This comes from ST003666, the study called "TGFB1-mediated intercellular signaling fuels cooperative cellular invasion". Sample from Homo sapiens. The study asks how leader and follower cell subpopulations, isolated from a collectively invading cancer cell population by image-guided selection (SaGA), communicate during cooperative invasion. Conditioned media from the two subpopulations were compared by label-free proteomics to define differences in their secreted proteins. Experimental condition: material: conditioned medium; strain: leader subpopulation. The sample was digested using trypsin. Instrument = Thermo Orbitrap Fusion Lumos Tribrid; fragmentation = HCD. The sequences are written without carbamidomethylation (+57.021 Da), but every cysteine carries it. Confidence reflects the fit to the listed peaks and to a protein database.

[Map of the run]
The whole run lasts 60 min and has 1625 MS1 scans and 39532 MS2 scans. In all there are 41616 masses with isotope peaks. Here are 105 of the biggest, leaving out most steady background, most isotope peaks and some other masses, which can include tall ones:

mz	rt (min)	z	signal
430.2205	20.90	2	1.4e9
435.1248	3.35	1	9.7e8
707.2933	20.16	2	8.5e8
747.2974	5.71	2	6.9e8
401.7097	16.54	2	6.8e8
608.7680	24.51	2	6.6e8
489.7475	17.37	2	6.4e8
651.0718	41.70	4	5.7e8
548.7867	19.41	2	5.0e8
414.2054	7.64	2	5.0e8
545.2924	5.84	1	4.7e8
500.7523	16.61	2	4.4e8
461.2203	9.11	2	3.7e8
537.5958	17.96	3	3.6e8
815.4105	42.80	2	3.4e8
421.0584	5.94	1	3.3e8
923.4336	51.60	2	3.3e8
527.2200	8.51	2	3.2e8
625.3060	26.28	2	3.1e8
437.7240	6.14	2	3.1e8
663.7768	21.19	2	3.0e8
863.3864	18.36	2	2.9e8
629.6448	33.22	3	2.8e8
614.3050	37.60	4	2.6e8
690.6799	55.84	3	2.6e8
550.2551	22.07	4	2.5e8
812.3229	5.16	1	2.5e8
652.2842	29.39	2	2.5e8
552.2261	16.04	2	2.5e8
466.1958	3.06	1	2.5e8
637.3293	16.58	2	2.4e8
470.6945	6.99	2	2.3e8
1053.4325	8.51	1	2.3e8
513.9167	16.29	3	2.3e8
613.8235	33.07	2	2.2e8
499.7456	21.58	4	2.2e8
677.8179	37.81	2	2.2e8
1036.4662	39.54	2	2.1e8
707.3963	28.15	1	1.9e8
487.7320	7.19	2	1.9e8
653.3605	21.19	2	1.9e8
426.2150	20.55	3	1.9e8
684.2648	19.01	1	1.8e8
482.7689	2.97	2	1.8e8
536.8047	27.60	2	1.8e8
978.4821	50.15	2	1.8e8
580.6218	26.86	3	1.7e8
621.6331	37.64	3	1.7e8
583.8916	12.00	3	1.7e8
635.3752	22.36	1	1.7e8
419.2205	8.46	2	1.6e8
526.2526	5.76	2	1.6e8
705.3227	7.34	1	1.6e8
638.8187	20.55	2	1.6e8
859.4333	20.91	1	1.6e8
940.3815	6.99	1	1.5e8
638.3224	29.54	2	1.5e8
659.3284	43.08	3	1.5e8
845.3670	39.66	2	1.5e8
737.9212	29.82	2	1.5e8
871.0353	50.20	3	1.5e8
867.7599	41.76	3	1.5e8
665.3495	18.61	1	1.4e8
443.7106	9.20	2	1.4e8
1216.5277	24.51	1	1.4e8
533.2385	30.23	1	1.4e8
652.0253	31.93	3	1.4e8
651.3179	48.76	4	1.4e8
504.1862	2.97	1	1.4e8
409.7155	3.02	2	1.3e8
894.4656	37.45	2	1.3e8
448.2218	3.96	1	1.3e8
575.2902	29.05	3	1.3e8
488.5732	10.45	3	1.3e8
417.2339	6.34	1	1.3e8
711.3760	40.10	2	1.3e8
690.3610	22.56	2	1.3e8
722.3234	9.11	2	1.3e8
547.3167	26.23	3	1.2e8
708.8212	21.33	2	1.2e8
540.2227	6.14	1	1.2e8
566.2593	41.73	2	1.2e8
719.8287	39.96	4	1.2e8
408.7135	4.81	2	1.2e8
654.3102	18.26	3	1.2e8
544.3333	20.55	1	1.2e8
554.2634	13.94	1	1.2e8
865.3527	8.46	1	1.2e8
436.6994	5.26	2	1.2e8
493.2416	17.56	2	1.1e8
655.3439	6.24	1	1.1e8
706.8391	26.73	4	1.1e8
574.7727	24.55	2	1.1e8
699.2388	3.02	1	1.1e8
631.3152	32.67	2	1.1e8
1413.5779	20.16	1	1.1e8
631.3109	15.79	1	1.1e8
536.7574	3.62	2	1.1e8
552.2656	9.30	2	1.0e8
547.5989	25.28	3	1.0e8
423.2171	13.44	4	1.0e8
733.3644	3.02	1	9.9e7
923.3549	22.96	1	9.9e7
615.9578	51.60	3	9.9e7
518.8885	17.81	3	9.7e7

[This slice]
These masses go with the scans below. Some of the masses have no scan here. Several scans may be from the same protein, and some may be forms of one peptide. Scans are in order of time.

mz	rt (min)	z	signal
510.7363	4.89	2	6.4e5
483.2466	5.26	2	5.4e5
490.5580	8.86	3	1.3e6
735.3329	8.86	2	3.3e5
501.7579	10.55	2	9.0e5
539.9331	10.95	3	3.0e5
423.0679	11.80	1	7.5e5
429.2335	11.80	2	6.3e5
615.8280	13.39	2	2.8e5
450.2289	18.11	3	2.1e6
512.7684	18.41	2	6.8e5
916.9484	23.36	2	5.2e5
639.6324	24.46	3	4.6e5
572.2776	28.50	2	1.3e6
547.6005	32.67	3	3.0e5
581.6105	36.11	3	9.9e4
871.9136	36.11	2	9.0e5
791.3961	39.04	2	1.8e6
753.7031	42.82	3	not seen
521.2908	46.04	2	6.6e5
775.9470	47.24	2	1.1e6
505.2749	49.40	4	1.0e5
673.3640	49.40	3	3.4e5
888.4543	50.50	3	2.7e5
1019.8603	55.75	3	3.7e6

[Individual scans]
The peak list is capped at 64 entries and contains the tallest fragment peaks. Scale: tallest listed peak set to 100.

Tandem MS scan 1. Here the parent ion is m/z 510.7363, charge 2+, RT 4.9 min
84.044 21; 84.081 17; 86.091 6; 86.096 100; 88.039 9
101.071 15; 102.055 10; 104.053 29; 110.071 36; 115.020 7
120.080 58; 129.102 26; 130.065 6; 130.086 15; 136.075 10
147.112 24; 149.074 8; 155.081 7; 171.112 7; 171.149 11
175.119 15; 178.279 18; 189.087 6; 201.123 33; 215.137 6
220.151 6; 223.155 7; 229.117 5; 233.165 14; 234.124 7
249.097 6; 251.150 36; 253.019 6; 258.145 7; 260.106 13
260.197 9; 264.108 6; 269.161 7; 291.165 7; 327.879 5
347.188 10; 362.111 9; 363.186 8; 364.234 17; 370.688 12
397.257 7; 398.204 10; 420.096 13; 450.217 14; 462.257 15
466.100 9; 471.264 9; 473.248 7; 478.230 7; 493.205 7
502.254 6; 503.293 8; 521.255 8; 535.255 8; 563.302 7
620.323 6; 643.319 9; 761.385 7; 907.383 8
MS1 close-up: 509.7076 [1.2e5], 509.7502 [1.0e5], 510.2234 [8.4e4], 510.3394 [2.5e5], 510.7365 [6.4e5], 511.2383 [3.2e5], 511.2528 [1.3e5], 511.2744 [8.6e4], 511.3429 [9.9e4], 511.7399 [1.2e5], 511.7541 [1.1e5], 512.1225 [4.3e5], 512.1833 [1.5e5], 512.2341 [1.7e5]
Candidates, best first: {"IGGEEGMAEK": 0.90}
Source protein: Nuclear migration protein nudC (NUDC, Q9Y266)
Fragment ions:
* 84.044 = imm E-H2O
* 84.081 = imm K-NH3
* 86.096 = imm L/I
* 102.055 = imm E
* 104.053 = imm M
* 129.102 = y1-H2O
* 130.086 = y1-NH3
* 147.112 = y1
* 171.112 = b2
* 258.145 = y2-H2O
* 260.106 = internal GMA
* 347.188 = y3
* 478.230 = y4
* 535.255 = y5
* 907.383 = y9

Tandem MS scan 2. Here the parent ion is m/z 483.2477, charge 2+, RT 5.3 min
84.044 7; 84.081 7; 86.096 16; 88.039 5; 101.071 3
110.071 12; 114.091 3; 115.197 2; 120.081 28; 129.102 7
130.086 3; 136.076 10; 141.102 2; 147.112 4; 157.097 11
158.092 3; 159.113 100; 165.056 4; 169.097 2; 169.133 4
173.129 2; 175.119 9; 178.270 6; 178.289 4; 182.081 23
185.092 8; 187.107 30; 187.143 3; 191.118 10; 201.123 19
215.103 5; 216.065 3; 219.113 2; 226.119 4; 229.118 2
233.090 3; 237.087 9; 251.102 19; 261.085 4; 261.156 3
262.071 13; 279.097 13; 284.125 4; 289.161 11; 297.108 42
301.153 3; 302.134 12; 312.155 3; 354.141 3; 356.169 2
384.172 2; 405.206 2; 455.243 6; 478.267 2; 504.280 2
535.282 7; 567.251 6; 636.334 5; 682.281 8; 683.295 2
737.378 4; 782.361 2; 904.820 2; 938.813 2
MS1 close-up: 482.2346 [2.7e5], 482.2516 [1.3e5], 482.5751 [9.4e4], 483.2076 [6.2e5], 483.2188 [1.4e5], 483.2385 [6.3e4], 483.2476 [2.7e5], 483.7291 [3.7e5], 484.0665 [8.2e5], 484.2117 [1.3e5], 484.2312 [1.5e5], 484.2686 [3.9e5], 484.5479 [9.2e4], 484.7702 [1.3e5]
Candidates, best first: {"DLTTGTTTR": 0.85}
Source protein: Small ribosomal subunit protein RACK1 (RACK1, P63244)
Fragment ions:
* 86.096 = imm L/I
* 88.039 = a1
* 158.092 = y1-NH3
* 175.119 = y1
* 201.123 = a2
* 229.118 = b2
* 312.155 = b3-H2O
* 478.267 = y4
* 535.282 = y5
* 636.334 = y6
* 737.378 = y7

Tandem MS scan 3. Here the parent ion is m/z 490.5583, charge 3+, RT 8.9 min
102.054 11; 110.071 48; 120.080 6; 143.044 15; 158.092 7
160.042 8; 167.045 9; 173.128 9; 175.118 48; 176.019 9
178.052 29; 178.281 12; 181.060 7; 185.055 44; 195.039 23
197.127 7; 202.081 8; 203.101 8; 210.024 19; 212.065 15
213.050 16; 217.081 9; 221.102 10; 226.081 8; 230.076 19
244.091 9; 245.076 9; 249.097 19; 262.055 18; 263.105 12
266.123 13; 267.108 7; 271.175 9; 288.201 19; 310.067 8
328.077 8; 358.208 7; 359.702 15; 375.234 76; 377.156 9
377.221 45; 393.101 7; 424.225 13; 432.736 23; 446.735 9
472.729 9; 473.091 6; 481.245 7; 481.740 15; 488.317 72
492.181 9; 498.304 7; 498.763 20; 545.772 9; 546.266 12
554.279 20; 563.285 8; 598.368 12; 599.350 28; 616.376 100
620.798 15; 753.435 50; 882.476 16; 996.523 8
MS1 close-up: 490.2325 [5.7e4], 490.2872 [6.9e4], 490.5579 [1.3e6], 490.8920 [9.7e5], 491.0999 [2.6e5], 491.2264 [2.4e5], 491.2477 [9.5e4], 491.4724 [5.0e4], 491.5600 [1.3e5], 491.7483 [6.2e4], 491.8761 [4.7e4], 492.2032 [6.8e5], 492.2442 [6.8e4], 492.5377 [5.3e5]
Candidates, best first: {"DNDENEHQLSLR": 0.99}
Source protein: Nucleophosmin (NPM1, P06748)
Fragment ions:
* 102.054 = imm E
* 110.071 = imm H
* 158.092 = y1-NH3
* 175.118 = y1
* 202.081 = a2
* 212.065 = b2-H2O
* 213.050 = b2-NH3
* 217.081 = internal DE-CO
* 226.081 = internal EN-H2O
* 230.076 = b2
* 244.091 = internal EN
* 245.076 = internal DE
* 249.097 = internal EH-H2O
* 266.123 = internal HQ
* 267.108 = internal EH
* 271.175 = y2-NH3
* 288.201 = y2
* 328.077 = b3-NH3
* 358.208 = y3-NH3
* 375.234 = y3
* 377.221 = y6++
* 432.736 = y7-H2O++
* 488.317 = y4
* 498.763 = y8++
* 554.279 = y9-H2O++
* 563.285 = y9++
* 598.368 = y5-H2O
* 599.350 = y5-NH3
* 616.376 = y5
* 620.798 = y10++
* 753.435 = y6
* 882.476 = y7
* 996.523 = y8

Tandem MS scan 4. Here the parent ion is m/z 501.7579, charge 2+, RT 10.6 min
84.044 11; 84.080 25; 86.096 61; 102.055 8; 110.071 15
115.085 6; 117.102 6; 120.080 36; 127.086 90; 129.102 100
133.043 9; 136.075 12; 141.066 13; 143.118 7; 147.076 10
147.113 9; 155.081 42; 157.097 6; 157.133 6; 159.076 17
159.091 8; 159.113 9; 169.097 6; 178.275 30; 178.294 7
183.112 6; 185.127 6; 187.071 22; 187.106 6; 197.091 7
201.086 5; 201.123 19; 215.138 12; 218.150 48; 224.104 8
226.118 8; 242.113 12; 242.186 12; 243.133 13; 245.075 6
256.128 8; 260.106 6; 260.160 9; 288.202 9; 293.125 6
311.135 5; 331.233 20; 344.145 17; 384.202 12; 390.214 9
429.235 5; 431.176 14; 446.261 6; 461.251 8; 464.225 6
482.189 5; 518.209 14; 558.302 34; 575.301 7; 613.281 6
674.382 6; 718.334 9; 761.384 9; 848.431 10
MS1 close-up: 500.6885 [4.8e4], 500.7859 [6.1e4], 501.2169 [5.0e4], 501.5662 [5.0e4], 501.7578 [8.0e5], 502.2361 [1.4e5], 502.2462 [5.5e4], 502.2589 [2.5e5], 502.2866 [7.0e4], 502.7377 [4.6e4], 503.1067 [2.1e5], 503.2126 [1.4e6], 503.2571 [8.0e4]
Candidates, best first: {"GPSSVEDIKA": 0.99}
Source protein: Nucleophosmin (NPM1, P06748)
Fragment ions:
* 84.044 = imm E-H2O
* 84.080 = imm K-NH3
* 86.096 = imm L/I
* 102.055 = imm E
* 127.086 = a2
* 155.081 = b2
* 201.123 = y2-NH3
* 218.150 = y2
* 224.104 = b3-H2O
* 242.113 = b3
* 311.135 = b4-H2O
* 331.233 = y3
* 344.145 = internal VED
* 429.235 = y4-NH3
* 431.176 = internal SVED
* 446.261 = y4
* 575.301 = y5
* 848.431 = y8

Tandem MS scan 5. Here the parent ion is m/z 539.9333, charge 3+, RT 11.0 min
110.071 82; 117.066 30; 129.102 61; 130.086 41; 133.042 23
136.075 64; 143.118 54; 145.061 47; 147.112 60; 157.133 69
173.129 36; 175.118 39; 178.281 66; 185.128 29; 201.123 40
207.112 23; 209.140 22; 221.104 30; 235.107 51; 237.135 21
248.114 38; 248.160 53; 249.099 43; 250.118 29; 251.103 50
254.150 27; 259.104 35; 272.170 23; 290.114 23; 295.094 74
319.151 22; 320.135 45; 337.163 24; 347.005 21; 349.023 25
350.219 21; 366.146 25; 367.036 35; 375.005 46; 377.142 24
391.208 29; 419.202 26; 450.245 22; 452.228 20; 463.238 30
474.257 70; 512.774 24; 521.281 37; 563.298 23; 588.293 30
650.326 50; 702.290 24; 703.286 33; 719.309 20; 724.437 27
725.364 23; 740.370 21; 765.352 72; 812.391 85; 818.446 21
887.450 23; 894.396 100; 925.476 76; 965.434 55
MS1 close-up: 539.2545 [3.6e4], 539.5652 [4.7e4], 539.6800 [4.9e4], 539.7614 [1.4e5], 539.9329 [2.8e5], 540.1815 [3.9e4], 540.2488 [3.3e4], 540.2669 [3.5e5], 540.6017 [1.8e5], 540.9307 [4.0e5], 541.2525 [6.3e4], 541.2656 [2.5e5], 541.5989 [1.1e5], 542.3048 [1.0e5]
Candidates, best first: {"SGNYATVISHNPETK": 0.99}
Source protein: Large ribosomal subunit protein uL2 (RPL8, P62917)
Fragment ions:
* 110.071 = imm H
* 117.066 = a2
* 129.102 = y1-H2O
* 130.086 = y1-NH3
* 136.075 = imm Y
* 145.061 = b2
* 147.112 = y1
* 248.160 = y2
* 259.104 = b3
* 452.228 = internal ISHN
* 463.238 = y8++
* 474.257 = y4
* 512.774 = y9++
* 563.298 = y10++
* 588.293 = y5
* 725.364 = y6
* 812.391 = y7
* 925.476 = y8

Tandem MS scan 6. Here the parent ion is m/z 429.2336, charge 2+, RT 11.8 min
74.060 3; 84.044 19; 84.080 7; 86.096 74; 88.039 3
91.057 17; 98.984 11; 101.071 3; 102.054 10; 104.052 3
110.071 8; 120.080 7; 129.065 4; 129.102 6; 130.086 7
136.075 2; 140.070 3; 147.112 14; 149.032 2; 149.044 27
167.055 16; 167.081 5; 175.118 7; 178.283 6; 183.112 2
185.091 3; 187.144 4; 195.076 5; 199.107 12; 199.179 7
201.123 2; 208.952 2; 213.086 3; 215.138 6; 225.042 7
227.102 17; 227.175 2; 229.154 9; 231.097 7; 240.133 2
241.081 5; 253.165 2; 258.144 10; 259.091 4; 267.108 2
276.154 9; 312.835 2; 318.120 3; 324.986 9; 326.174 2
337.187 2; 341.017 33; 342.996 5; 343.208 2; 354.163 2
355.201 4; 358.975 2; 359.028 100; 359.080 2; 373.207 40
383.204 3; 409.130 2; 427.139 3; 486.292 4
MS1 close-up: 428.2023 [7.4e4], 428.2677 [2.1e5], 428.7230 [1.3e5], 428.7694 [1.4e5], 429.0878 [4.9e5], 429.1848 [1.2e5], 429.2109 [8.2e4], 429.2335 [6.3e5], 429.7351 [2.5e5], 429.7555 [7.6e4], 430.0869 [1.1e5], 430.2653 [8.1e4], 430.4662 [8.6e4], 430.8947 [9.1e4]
Candidates, best first: {"EELIPEK": 0.95}
Source protein: N-alpha-acetyltransferase 15, NatA auxiliary subunit (NAA15, Q9BXJ9) (or a close relative)
Fragment ions:
* 84.044 = imm E-H2O
* 84.080 = imm K-NH3
* 86.096 = imm L/I
* 102.054 = a1
* 129.102 = y1-H2O
* 130.086 = y1-NH3
* 147.112 = y1
* 231.097 = a2
* 241.081 = b2-H2O
* 258.144 = y2-H2O
* 259.091 = b2
* 276.154 = y2
* 354.163 = b3-H2O
* 373.207 = y3
* 486.292 = y4

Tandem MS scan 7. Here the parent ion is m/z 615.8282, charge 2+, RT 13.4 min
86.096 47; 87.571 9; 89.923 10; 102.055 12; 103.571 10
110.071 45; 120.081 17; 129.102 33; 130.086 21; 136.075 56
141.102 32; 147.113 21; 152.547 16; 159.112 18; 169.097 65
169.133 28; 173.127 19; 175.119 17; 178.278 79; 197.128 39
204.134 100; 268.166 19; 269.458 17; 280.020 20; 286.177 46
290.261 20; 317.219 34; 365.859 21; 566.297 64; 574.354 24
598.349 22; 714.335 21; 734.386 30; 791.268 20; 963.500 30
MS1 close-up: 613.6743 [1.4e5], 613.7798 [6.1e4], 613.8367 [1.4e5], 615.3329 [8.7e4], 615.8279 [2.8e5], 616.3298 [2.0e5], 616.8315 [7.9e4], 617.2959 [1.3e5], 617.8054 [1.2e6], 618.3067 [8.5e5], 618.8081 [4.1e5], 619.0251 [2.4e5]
Candidates, best first: {"VPATQCGSLIGK": 0.99}
Source protein: Poly(rC)-binding protein 1 (PCBP1, Q15365)
Fragment ions:
* 86.096 = imm L/I
* 129.102 = y1-H2O
* 130.086 = y1-NH3
* 141.102 = internal PA-CO
* 147.113 = y1
* 169.097 = internal PA
* 169.133 = a2
* 197.128 = b2
* 204.134 = y2
* 268.166 = b3
* 317.219 = y3
* 566.297 = y11++
* 574.354 = y6
* 714.335 = b7
* 734.386 = y7
* 963.500 = y9

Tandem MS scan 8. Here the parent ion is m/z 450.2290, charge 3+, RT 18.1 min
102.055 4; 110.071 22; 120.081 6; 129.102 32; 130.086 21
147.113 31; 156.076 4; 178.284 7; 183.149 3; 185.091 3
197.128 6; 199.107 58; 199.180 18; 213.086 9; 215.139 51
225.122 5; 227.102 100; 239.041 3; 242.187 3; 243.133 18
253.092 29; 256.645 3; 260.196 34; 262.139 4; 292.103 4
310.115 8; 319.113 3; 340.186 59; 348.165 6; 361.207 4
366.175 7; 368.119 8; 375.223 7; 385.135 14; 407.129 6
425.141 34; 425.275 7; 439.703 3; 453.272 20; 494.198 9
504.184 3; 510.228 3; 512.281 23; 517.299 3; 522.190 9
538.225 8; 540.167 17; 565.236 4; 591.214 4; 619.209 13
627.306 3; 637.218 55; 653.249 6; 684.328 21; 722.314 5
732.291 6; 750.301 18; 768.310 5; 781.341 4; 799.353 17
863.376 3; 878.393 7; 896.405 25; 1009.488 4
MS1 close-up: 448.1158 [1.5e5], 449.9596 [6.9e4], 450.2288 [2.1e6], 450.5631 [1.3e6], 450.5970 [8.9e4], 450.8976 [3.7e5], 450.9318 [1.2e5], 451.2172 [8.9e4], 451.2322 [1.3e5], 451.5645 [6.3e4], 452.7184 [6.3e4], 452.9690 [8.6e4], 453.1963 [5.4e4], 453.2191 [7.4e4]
Candidates, best first: {"PEILPDGDHDLK": 0.99}
Source protein: Fructose-bisphosphate aldolase A (ALDOA, P04075) (or a close relative)
Fragment ions:
* 102.055 = imm E
* 110.071 = imm H
* 129.102 = y1-H2O
* 130.086 = y1-NH3
* 147.113 = y1
* 185.091 = internal PD-CO
* 199.107 = a2
* 213.086 = internal PD
* 215.139 = internal EI-CO
* 225.122 = internal EI-H2O
* 227.102 = b2
* 242.187 = y2-H2O
* 243.133 = internal EI
* 253.092 = internal DH
* 256.645 = y4++
* 260.196 = y2
* 310.115 = internal GDH
* 340.186 = b3
* 366.175 = internal HDL
* 368.119 = internal DHD
* 375.223 = y3
* 385.135 = internal PDGD
* 425.141 = internal DGDH
* 425.275 = a4
* 439.703 = y8-H2O++
* 453.272 = b4
* 512.281 = y4
* 522.190 = internal PDGDH
* 627.306 = y5
* 637.218 = internal PDGDHD
* 684.328 = y6
* 781.341 = y7-H2O
* 799.353 = y7
* 878.393 = y8-H2O
* 896.405 = y8
* 1009.488 = y9

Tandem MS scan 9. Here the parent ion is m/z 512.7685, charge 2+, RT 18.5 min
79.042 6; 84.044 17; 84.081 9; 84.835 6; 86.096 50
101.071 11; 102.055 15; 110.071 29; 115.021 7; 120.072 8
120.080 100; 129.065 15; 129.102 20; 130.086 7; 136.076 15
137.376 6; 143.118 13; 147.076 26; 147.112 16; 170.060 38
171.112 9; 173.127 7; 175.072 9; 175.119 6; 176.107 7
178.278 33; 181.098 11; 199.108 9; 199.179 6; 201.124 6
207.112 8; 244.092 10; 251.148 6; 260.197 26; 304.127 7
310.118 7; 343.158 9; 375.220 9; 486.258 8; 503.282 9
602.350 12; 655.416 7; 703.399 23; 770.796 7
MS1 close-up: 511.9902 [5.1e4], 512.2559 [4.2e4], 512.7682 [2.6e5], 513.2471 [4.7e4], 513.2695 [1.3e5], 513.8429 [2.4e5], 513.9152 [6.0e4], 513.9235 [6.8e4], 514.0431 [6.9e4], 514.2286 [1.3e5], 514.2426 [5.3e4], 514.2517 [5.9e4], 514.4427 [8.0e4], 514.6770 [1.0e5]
Candidates, best first: {"SSFTVQDLK": 0.99}
Source protein: Interleukin-6 receptor subunit beta (IL6ST, P40189)
Fragment ions:
* 84.044 = imm Q-NH3
* 84.081 = imm K-NH3
* 86.096 = imm L/I
* 101.071 = imm Q
* 120.080 = imm F
* 129.102 = y1-H2O
* 130.086 = y1-NH3
* 147.076 = a2
* 147.112 = y1
* 173.127 = internal TV-CO
* 175.072 = b2
* 201.124 = internal TV
* 244.092 = internal QD
* 260.197 = y2
* 304.127 = b3-H2O
* 375.220 = y3
* 486.258 = y4-NH3
* 503.282 = y4
* 602.350 = y5
* 703.399 = y6

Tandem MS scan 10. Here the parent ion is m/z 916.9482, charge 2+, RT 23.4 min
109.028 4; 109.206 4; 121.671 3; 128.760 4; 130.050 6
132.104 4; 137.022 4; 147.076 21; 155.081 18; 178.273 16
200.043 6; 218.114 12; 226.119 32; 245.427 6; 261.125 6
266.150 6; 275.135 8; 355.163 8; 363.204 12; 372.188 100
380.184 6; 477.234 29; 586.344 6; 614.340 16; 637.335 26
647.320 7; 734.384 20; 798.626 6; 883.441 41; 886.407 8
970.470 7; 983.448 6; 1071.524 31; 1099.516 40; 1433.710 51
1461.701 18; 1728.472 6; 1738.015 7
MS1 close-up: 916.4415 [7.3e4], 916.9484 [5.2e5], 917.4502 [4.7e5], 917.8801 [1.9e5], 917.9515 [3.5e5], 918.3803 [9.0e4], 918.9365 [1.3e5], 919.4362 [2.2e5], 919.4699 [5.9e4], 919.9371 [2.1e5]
Candidates, best first: {"VNPFRPGDSEPPPAPGAQ": 0.99}
Source protein: Zyxin (ZYX, Q15942)
Fragment ions:
* 130.050 = y1-NH3
* 147.076 = y1
* 155.081 = internal PG
* 218.114 = y2
* 226.119 = internal APG
* 266.150 = internal PPA
* 275.135 = y3
* 355.163 = y4-NH3
* 363.204 = internal PPPA
* 372.188 = y4
* 586.344 = a5
* 614.340 = b5
* 637.335 = y7
* 647.320 = b12++
* 734.384 = y8
* 883.441 = b8
* 970.470 = b9
* 1071.524 = a10
* 1099.516 = b10
* 1433.710 = a14
* 1461.701 = b14

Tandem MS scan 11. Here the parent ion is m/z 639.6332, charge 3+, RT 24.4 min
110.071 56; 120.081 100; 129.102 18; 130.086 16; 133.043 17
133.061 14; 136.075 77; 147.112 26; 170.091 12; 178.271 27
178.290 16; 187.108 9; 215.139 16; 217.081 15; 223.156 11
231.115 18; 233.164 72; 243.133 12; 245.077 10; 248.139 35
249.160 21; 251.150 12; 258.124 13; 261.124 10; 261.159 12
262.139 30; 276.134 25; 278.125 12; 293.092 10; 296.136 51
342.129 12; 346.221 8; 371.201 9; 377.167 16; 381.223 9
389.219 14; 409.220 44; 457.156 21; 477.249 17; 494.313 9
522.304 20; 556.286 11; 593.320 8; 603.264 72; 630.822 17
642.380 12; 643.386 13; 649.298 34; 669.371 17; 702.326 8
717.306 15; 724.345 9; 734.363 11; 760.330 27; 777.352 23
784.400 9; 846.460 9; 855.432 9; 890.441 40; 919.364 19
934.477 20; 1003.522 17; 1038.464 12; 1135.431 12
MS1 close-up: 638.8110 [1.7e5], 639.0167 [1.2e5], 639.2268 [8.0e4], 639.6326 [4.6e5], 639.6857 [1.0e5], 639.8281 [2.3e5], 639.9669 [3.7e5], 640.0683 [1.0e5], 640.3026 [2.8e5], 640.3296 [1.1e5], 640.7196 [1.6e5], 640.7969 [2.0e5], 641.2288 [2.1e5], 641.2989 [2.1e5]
Candidates, best first: {"FISAHLISESDNPEDDK": 0.99}
Source protein: Semaphorin-3A (SEMA3A, Q14563)
Fragment ions:
* 110.071 = imm H
* 120.081 = imm F
* 129.102 = y1-H2O
* 130.086 = y1-NH3
* 147.112 = y1
* 233.164 = a2
* 261.159 = b2
* 262.139 = y2
* 278.125 = internal SAH-H2O
* 296.136 = internal SAH
* 342.129 = internal PED
* 377.167 = y3
* 409.220 = internal ISAH
* 457.156 = internal PEDD
* 556.286 = b5
* 603.264 = y5
* 669.371 = b6
* 717.306 = y6
* 919.364 = y8
* 1135.431 = y10

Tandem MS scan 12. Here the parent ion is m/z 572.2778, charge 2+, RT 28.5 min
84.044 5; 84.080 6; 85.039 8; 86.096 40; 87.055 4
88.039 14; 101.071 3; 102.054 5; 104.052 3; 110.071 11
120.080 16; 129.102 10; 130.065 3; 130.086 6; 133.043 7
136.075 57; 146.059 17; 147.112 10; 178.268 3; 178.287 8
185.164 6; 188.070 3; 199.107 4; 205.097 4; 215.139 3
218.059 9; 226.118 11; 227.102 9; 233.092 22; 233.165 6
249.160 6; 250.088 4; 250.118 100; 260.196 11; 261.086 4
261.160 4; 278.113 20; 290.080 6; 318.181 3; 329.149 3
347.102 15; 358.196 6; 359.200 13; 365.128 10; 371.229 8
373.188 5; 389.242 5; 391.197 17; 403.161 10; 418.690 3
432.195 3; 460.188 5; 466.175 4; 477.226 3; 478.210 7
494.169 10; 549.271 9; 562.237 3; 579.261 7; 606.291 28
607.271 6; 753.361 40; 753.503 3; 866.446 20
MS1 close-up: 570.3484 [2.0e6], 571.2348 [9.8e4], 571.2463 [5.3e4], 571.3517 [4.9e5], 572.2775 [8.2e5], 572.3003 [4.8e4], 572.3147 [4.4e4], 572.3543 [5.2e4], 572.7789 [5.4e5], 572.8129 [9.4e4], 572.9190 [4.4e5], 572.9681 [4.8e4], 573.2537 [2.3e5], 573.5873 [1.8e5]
Candidates, best first: {"NYLFGCELK": 0.99}
Source protein: Nucleophosmin (NPM1, P06748)
Fragment ions:
* 84.044 = imm E-H2O
* 84.080 = imm K-NH3
* 86.096 = imm L/I
* 87.055 = a1
* 102.054 = imm E
* 120.080 = imm F
* 129.102 = y1-H2O
* 130.086 = y1-NH3
* 133.043 = imm C(cam)
* 136.075 = imm Y
* 147.112 = y1
* 205.097 = internal FG
* 218.059 = internal GC
* 233.165 = internal LF-CO
* 250.118 = a2
* 260.196 = y2
* 261.086 = b2-NH3
* 261.160 = internal LF
* 278.113 = b2
* 290.080 = internal CE
* 318.181 = internal LFG
* 347.102 = internal GCE
* 365.128 = internal FGC
* 371.229 = y3-H2O
* 373.188 = b3-H2O
* 389.242 = y3
* 391.197 = b3
* 403.161 = internal CEL
* 460.188 = internal GCEL
* 478.210 = internal LFGC
* 494.169 = internal FGCE
* 549.271 = y4
* 606.291 = y5
* 753.361 = y6
* 866.446 = y7

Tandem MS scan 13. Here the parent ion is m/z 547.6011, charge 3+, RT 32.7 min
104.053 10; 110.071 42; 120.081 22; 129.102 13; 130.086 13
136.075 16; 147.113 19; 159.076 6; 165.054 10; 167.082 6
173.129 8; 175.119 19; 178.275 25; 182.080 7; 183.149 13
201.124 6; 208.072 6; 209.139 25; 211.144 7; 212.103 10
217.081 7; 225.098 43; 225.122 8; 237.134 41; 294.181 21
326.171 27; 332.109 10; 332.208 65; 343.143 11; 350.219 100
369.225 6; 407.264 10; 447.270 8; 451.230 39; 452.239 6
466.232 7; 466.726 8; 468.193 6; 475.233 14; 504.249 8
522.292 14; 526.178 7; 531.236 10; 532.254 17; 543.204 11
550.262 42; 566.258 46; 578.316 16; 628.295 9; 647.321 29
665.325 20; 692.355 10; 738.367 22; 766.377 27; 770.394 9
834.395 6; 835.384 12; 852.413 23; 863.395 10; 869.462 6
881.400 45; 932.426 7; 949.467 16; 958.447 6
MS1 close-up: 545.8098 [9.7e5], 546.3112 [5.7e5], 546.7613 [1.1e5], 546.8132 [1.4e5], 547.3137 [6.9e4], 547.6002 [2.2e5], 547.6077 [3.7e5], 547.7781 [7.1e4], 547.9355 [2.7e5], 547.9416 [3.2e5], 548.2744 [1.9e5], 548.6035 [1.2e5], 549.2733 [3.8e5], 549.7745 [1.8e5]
Candidates, best first: {"SHPLDPIDTVDFER": 0.99}
Source protein: Glutamine--tRNA ligase (QARS1, P47897)
Fragment ions:
* 110.071 = imm H
* 120.081 = imm F
* 175.119 = y1
* 225.098 = b2
* 326.171 = internal PLD
* 451.230 = y3
* 532.254 = b5-H2O
* 550.262 = b5
* 566.258 = y4
* 647.321 = b6
* 665.325 = y5
* 766.377 = y6
* 863.395 = y7-H2O
* 881.400 = y7
Looks chimeric with: HVIPMNPNTDDLFK (3+, m/z 547.61): y1 147.113, b2 237.134, y2 294.181, b3 350.219, y3 407.264, b4 447.270, y4 522.292, b5 578.316, b6 692.355, y6 738.367, y7 852.413, y8 949.467

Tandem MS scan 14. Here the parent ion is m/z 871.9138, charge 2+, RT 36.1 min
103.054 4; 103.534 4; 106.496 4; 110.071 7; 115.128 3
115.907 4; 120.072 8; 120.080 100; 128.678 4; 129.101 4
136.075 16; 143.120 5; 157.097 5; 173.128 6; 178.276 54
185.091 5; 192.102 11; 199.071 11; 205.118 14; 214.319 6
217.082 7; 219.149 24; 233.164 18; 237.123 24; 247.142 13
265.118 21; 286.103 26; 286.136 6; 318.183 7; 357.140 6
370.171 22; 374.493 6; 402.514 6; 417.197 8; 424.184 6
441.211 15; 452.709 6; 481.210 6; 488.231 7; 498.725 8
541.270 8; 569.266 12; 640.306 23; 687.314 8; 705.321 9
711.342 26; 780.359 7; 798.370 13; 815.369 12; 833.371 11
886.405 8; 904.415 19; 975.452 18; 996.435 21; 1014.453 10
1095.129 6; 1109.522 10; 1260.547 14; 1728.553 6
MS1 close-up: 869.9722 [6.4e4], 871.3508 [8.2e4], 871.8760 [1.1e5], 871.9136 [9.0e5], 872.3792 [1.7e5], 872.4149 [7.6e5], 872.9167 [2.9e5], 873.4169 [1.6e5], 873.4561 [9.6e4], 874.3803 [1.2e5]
Candidates, best first: {"YTPSGQAGAAASESLFVS": 0.90}
Source protein: Fructose-bisphosphate aldolase A (ALDOA, P04075)
Fragment ions:
* 120.080 = imm F
* 136.075 = imm Y
* 205.118 = y2
* 237.123 = a2
* 265.118 = b2
* 370.171 = internal PSGQ
* 417.197 = internal SESL
* 441.211 = internal PSGQA
* 687.314 = b7-H2O
* 705.321 = b7
* 815.369 = b9-H2O
* 833.371 = b9
* 886.405 = b10-H2O
* 904.415 = b10
* 975.452 = b11
* 1260.547 = b14-H2O

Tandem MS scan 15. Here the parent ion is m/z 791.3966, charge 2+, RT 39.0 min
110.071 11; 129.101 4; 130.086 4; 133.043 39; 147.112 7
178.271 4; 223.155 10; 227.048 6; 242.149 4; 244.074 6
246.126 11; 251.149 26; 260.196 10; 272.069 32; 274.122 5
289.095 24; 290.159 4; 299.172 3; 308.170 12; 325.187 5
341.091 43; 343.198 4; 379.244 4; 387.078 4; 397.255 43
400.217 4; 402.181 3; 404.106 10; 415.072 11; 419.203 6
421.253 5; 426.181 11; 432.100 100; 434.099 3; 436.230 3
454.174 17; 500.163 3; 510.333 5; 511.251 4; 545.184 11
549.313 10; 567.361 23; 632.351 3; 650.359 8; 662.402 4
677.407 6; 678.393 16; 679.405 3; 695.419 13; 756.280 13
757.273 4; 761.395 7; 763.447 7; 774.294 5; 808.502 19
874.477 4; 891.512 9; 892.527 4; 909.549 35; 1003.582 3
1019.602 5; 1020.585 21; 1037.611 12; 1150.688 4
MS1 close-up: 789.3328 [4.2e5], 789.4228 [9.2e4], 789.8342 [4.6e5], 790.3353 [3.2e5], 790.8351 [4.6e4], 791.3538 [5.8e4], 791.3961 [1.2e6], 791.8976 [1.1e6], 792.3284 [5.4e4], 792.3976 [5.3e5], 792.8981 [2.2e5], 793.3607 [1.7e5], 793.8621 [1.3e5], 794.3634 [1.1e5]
Candidates, best first: {"CQ(-nh3)CLQTLQGIHLK": 0.75}
Source protein: C-X-C motif chemokine 2 (CXCL2, P19875) (or a close relative), if the peptide is right
Fragment ions:
* 110.071 = imm H
* 129.101 = y1-H2O
* 130.086 = y1-NH3
* 133.043 = a1
* 147.112 = y1
* 223.155 = internal IH-CO
* 242.149 = internal LQ
* 244.074 = a2
* 246.126 = internal CL-CO
* 251.149 = internal IH
* 260.196 = y2
* 272.069 = b2
* 274.122 = internal CL
* 299.172 = internal LQG
* 308.170 = internal GIH
* 325.187 = internal LQT-H2O
* 343.198 = internal LQT
* 379.244 = y3-H2O
* 397.255 = y3
* 400.217 = internal TLQG
* 402.181 = internal CLQ
* 404.106 = a3
* 415.072 = b3-NH3
* 421.253 = internal GIHL
* 432.100 = b3
* 436.230 = internal QGIH
* 545.184 = b4
* 567.361 = y5
* 678.393 = y6-NH3
* 695.419 = y6
* 756.280 = b6-H2O
* 774.294 = b6
* 808.502 = y7
* 892.527 = y8-NH3
* 909.549 = y8
* 1019.602 = y9-H2O
* 1020.585 = y9-NH3
* 1037.611 = y9
* 1150.688 = y10

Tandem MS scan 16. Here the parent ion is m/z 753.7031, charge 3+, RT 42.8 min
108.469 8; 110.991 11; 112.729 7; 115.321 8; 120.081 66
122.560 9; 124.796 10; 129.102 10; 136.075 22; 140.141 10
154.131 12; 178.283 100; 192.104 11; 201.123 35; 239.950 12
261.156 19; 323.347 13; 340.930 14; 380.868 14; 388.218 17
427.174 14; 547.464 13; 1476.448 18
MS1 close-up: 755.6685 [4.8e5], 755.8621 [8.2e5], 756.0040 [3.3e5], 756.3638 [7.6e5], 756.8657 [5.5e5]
Candidates, best first: no reliable match

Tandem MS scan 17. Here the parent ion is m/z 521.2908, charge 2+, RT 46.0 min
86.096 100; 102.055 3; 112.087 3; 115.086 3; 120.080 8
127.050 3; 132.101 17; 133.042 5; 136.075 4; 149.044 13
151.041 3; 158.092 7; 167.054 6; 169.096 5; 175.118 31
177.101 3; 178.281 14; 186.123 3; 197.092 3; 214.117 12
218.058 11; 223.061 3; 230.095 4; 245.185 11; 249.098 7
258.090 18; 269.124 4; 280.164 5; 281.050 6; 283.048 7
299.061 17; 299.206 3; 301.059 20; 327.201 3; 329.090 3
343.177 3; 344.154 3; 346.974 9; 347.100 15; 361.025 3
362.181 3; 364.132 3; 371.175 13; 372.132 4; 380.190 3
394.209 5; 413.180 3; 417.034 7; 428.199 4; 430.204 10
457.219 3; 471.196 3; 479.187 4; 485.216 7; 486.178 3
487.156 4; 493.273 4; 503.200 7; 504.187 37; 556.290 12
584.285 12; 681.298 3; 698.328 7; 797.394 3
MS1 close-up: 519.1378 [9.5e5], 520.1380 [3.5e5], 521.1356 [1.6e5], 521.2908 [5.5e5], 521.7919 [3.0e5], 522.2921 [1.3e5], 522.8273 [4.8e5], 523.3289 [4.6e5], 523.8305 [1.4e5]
Candidates, best first: {"VNPCIGGVIL": 0.99}
Source protein: Fructose-bisphosphate aldolase A (ALDOA, P04075)
Fragment ions:
* 86.096 = imm L/I
* 132.101 = y1
* 133.042 = imm C(cam)
* 186.123 = a2
* 197.092 = b2-NH3
* 214.117 = b2
* 245.185 = y2
* 327.201 = internal IGGV
* 371.175 = internal PCI
* 372.132 = internal NPC
* 471.196 = b4
* 485.216 = internal NPCI
* 556.290 = a5
* 584.285 = b5
* 681.298 = b7-NH3
* 698.328 = b7
* 797.394 = b8

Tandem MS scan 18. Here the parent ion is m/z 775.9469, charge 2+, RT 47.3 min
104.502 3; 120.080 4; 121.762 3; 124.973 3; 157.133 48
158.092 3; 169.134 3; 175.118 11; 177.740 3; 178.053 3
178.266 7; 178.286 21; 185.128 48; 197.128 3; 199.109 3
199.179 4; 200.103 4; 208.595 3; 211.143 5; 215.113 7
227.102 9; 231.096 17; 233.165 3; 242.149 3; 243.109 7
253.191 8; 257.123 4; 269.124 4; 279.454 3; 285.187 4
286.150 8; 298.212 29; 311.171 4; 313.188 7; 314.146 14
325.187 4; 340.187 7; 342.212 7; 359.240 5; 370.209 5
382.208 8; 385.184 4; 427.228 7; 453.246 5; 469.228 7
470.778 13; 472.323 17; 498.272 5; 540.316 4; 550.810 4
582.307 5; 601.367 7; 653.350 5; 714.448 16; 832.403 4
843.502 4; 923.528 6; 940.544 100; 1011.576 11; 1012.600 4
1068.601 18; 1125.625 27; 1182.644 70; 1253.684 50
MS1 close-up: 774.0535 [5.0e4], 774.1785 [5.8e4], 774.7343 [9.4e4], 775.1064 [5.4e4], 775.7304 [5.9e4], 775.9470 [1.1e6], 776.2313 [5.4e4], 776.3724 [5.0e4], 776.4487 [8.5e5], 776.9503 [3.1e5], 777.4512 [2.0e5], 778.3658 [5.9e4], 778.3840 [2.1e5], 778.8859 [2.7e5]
Candidates, best first: {"ALIAGGGAPEIELALR": 0.99}
Source protein: T-complex protein 1 subunit delta (CCT4, P50991)
Fragment ions:
* 157.133 = a2
* 158.092 = y1-NH3
* 175.118 = y1
* 185.128 = b2
* 199.109 = internal PE-CO
* 227.102 = internal PE
* 242.149 = internal IAG
* 243.109 = internal AGGG
* 298.212 = b3
* 340.187 = internal PEI
* 342.212 = y3-NH3
* 359.240 = y3
* 469.228 = internal PEIE
* 470.778 = y8++
* 472.323 = y4
* 540.316 = b7
* 601.367 = y5
* 653.350 = internal PEIELA
* 714.448 = y6
* 843.502 = y7
* 923.528 = y8-NH3
* 940.544 = y8
* 1011.576 = y9
* 1068.601 = y10
* 1125.625 = y11
* 1182.644 = y12
* 1253.684 = y13

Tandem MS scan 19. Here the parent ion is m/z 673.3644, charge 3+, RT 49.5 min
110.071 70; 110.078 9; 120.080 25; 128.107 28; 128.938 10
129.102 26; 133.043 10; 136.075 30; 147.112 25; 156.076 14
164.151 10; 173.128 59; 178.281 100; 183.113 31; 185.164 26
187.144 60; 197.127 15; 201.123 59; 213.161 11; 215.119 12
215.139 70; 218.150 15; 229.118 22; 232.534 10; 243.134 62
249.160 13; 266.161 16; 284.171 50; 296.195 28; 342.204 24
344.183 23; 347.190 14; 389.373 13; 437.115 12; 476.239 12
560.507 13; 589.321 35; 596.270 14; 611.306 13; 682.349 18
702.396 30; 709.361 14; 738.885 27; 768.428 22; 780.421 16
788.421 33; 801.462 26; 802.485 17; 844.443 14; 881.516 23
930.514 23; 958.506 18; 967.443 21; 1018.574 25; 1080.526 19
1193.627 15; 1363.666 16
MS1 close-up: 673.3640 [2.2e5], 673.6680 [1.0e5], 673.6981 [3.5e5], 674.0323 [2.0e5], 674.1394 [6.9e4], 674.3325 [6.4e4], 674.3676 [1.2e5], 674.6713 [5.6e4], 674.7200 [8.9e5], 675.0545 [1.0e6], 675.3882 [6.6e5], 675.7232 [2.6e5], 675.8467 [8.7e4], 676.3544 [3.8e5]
Candidates, best first: {"VTLEVIDTEHLEELLHK": 0.99}
Source protein: Semaphorin-3A (SEMA3A, Q14563)
Fragment ions:
* 110.071 = imm H
* 129.102 = y1-H2O
* 147.112 = y1
* 173.128 = a2
* 183.113 = b2-H2O
* 201.123 = b2
* 266.161 = y2-H2O
* 284.171 = y2
* 296.195 = b3-H2O
* 342.204 = internal LEV
* 344.183 = internal TLE
* 682.349 = y11++
* 738.885 = y12++
* 768.428 = y6
* 788.421 = y13++
* 844.443 = y14-NH3++
* 881.516 = y7
* 1018.574 = y8
* 1363.666 = y11

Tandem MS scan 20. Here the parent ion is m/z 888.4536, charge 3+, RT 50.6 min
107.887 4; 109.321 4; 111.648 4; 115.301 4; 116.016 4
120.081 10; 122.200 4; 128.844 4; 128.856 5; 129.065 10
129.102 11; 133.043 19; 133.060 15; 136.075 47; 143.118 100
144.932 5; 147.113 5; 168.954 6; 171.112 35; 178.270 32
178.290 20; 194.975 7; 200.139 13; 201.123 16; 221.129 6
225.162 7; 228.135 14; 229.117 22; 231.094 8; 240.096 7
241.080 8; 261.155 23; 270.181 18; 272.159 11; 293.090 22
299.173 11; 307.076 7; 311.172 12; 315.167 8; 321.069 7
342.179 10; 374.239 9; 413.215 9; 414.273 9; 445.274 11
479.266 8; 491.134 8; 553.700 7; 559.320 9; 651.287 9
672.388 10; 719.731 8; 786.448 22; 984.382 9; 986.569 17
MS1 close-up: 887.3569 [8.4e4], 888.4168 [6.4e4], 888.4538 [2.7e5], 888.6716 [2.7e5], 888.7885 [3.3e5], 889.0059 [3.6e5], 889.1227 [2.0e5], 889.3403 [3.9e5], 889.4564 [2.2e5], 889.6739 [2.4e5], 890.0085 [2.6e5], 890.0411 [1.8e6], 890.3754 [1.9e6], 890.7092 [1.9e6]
Candidates, best first: {"AVTGITFLSGGQSEEEASINLNAINK": 0.90}
Source protein: Fructose-bisphosphate aldolase A (ALDOA, P04075)
Fragment ions:
* 120.081 = imm F
* 129.102 = y1-H2O
* 143.118 = a2
* 147.113 = y1
* 171.112 = b2
* 261.155 = y2
* 272.159 = b3
* 299.173 = internal LNA
* 311.172 = b4-H2O
* 315.167 = internal SIN
* 342.179 = internal NLN
* 374.239 = y3
* 413.215 = internal NLNA
* 445.274 = y4
* 559.320 = y5
* 786.448 = y7
* 986.569 = y9

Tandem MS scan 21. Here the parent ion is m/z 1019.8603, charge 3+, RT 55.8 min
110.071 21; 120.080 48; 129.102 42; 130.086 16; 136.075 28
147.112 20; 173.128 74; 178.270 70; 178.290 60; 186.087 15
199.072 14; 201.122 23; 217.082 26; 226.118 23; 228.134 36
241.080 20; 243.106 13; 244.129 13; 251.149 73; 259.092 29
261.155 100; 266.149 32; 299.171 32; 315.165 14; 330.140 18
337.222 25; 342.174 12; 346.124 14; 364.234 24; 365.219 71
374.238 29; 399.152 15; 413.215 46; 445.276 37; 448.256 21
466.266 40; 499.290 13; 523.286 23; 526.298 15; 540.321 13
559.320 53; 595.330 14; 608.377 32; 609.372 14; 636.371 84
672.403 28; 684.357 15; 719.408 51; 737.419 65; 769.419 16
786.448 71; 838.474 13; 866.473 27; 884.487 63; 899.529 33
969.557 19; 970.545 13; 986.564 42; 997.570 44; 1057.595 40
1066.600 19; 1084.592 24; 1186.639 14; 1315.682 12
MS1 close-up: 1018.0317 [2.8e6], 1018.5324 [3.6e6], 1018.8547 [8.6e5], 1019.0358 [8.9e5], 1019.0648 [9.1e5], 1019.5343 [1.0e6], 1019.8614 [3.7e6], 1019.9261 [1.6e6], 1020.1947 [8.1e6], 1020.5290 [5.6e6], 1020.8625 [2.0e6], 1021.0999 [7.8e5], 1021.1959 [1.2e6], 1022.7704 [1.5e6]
Compared with scan 20, this peptide measures about 394.22 Da heavier. Recurring here: scan 20's y1, y2, y3, y4, y5, y7 and y9.
Candidates, best first: {"TVPPAVTGITFLSGGQSEEEASINLNAINK": 0.99}
Source protein: Fructose-bisphosphate aldolase A (ALDOA, P04075)
Fragment ions:
* 120.080 = imm F
* 129.102 = y1-H2O
* 130.086 = y1-NH3
* 147.112 = y1
* 173.128 = a2
* 201.122 = b2
* 243.106 = internal GGQ
* 244.129 = y2-NH3
* 261.155 = y2
* 266.149 = internal PPA
* 299.171 = internal LNA
* 315.165 = internal SIN
* 330.140 = internal SGGQ
* 342.174 = internal NLN
* 346.124 = internal SEE
* 365.219 = internal VPPA
* 374.238 = y3
* 413.215 = internal NLNA
* 445.276 = y4
* 448.256 = b5-H2O
* 466.266 = b5
* 523.286 = internal PPAVTG
* 559.320 = y5
* 672.403 = y6
* 769.419 = y7-NH3
* 786.448 = y7
* 899.529 = y8
* 986.564 = y9
* 1057.595 = y10
* 1066.600 = b11-H2O
* 1084.592 = b11
* 1186.639 = y11
* 1315.682 = y12

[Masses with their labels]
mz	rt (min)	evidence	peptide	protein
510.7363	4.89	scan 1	IGGEEGMAEK	NUDC
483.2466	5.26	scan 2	DLTTGTTTR	RACK1
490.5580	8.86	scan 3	DNDENEHQLSLR	NPM1
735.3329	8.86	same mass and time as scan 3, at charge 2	DNDENEHQLSLR	NPM1
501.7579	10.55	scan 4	GPSSVEDIKA	NPM1
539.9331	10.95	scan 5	SGNYATVISHNPETK	RPL8
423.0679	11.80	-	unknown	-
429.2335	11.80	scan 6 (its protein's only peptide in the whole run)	EELIPEK	NAA15 (or a close relative) (rests on one peptide)
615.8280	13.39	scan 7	VPATQCGSLIGK	PCBP1
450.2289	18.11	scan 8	PEILPDGDHDLK	ALDOA (or a close relative)
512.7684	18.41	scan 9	SSFTVQDLK	IL6ST
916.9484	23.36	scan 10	VNPFRPGDSEPPPAPGAQ	ZYX
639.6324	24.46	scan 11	FISAHLISESDNPEDDK	SEMA3A
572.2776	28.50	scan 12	NYLFGCELK	NPM1
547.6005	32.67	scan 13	SHPLDPIDTVDFER	QARS1
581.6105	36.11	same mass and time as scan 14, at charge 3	YTPSGQAGAAASESLFVS	ALDOA
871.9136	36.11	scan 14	YTPSGQAGAAASESLFVS	ALDOA
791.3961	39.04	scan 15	CQ(-nh3)CLQTLQGIHLK (uncertain)	CXCL2 (or a close relative), if the peptide is right
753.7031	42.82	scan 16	unknown	-
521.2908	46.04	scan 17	VNPCIGGVIL	ALDOA
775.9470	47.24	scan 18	ALIAGGGAPEIELALR	CCT4
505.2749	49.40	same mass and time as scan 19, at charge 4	VTLEVIDTEHLEELLHK	SEMA3A
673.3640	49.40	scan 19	VTLEVIDTEHLEELLHK	SEMA3A
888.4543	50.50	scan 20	AVTGITFLSGGQSEEEASINLNAINK	ALDOA
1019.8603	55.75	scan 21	TVPPAVTGITFLSGGQSEEEASINLNAINK	ALDOA

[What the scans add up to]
- Scans 3, 4 and 12: 3 peptides of Nucleophosmin (NPM1, P06748). These scans cover residues 16-24, 34-45 and 240-249 of its 294 residues.
- Scans 8, 14, 17, 20 and 21: 5 peptides of Fructose-bisphosphate aldolase A (ALDOA, P04075). These scans cover residues 70-79, 189-200, 260-289 and 343-360 of its 364 residues. 1 of the peptides could also come from a close relative.
- Scans 11 and 19: 2 peptides of Semaphorin-3A (SEMA3A, Q14563). These scans cover residues 226-242 and 663-679 of its 771 residues.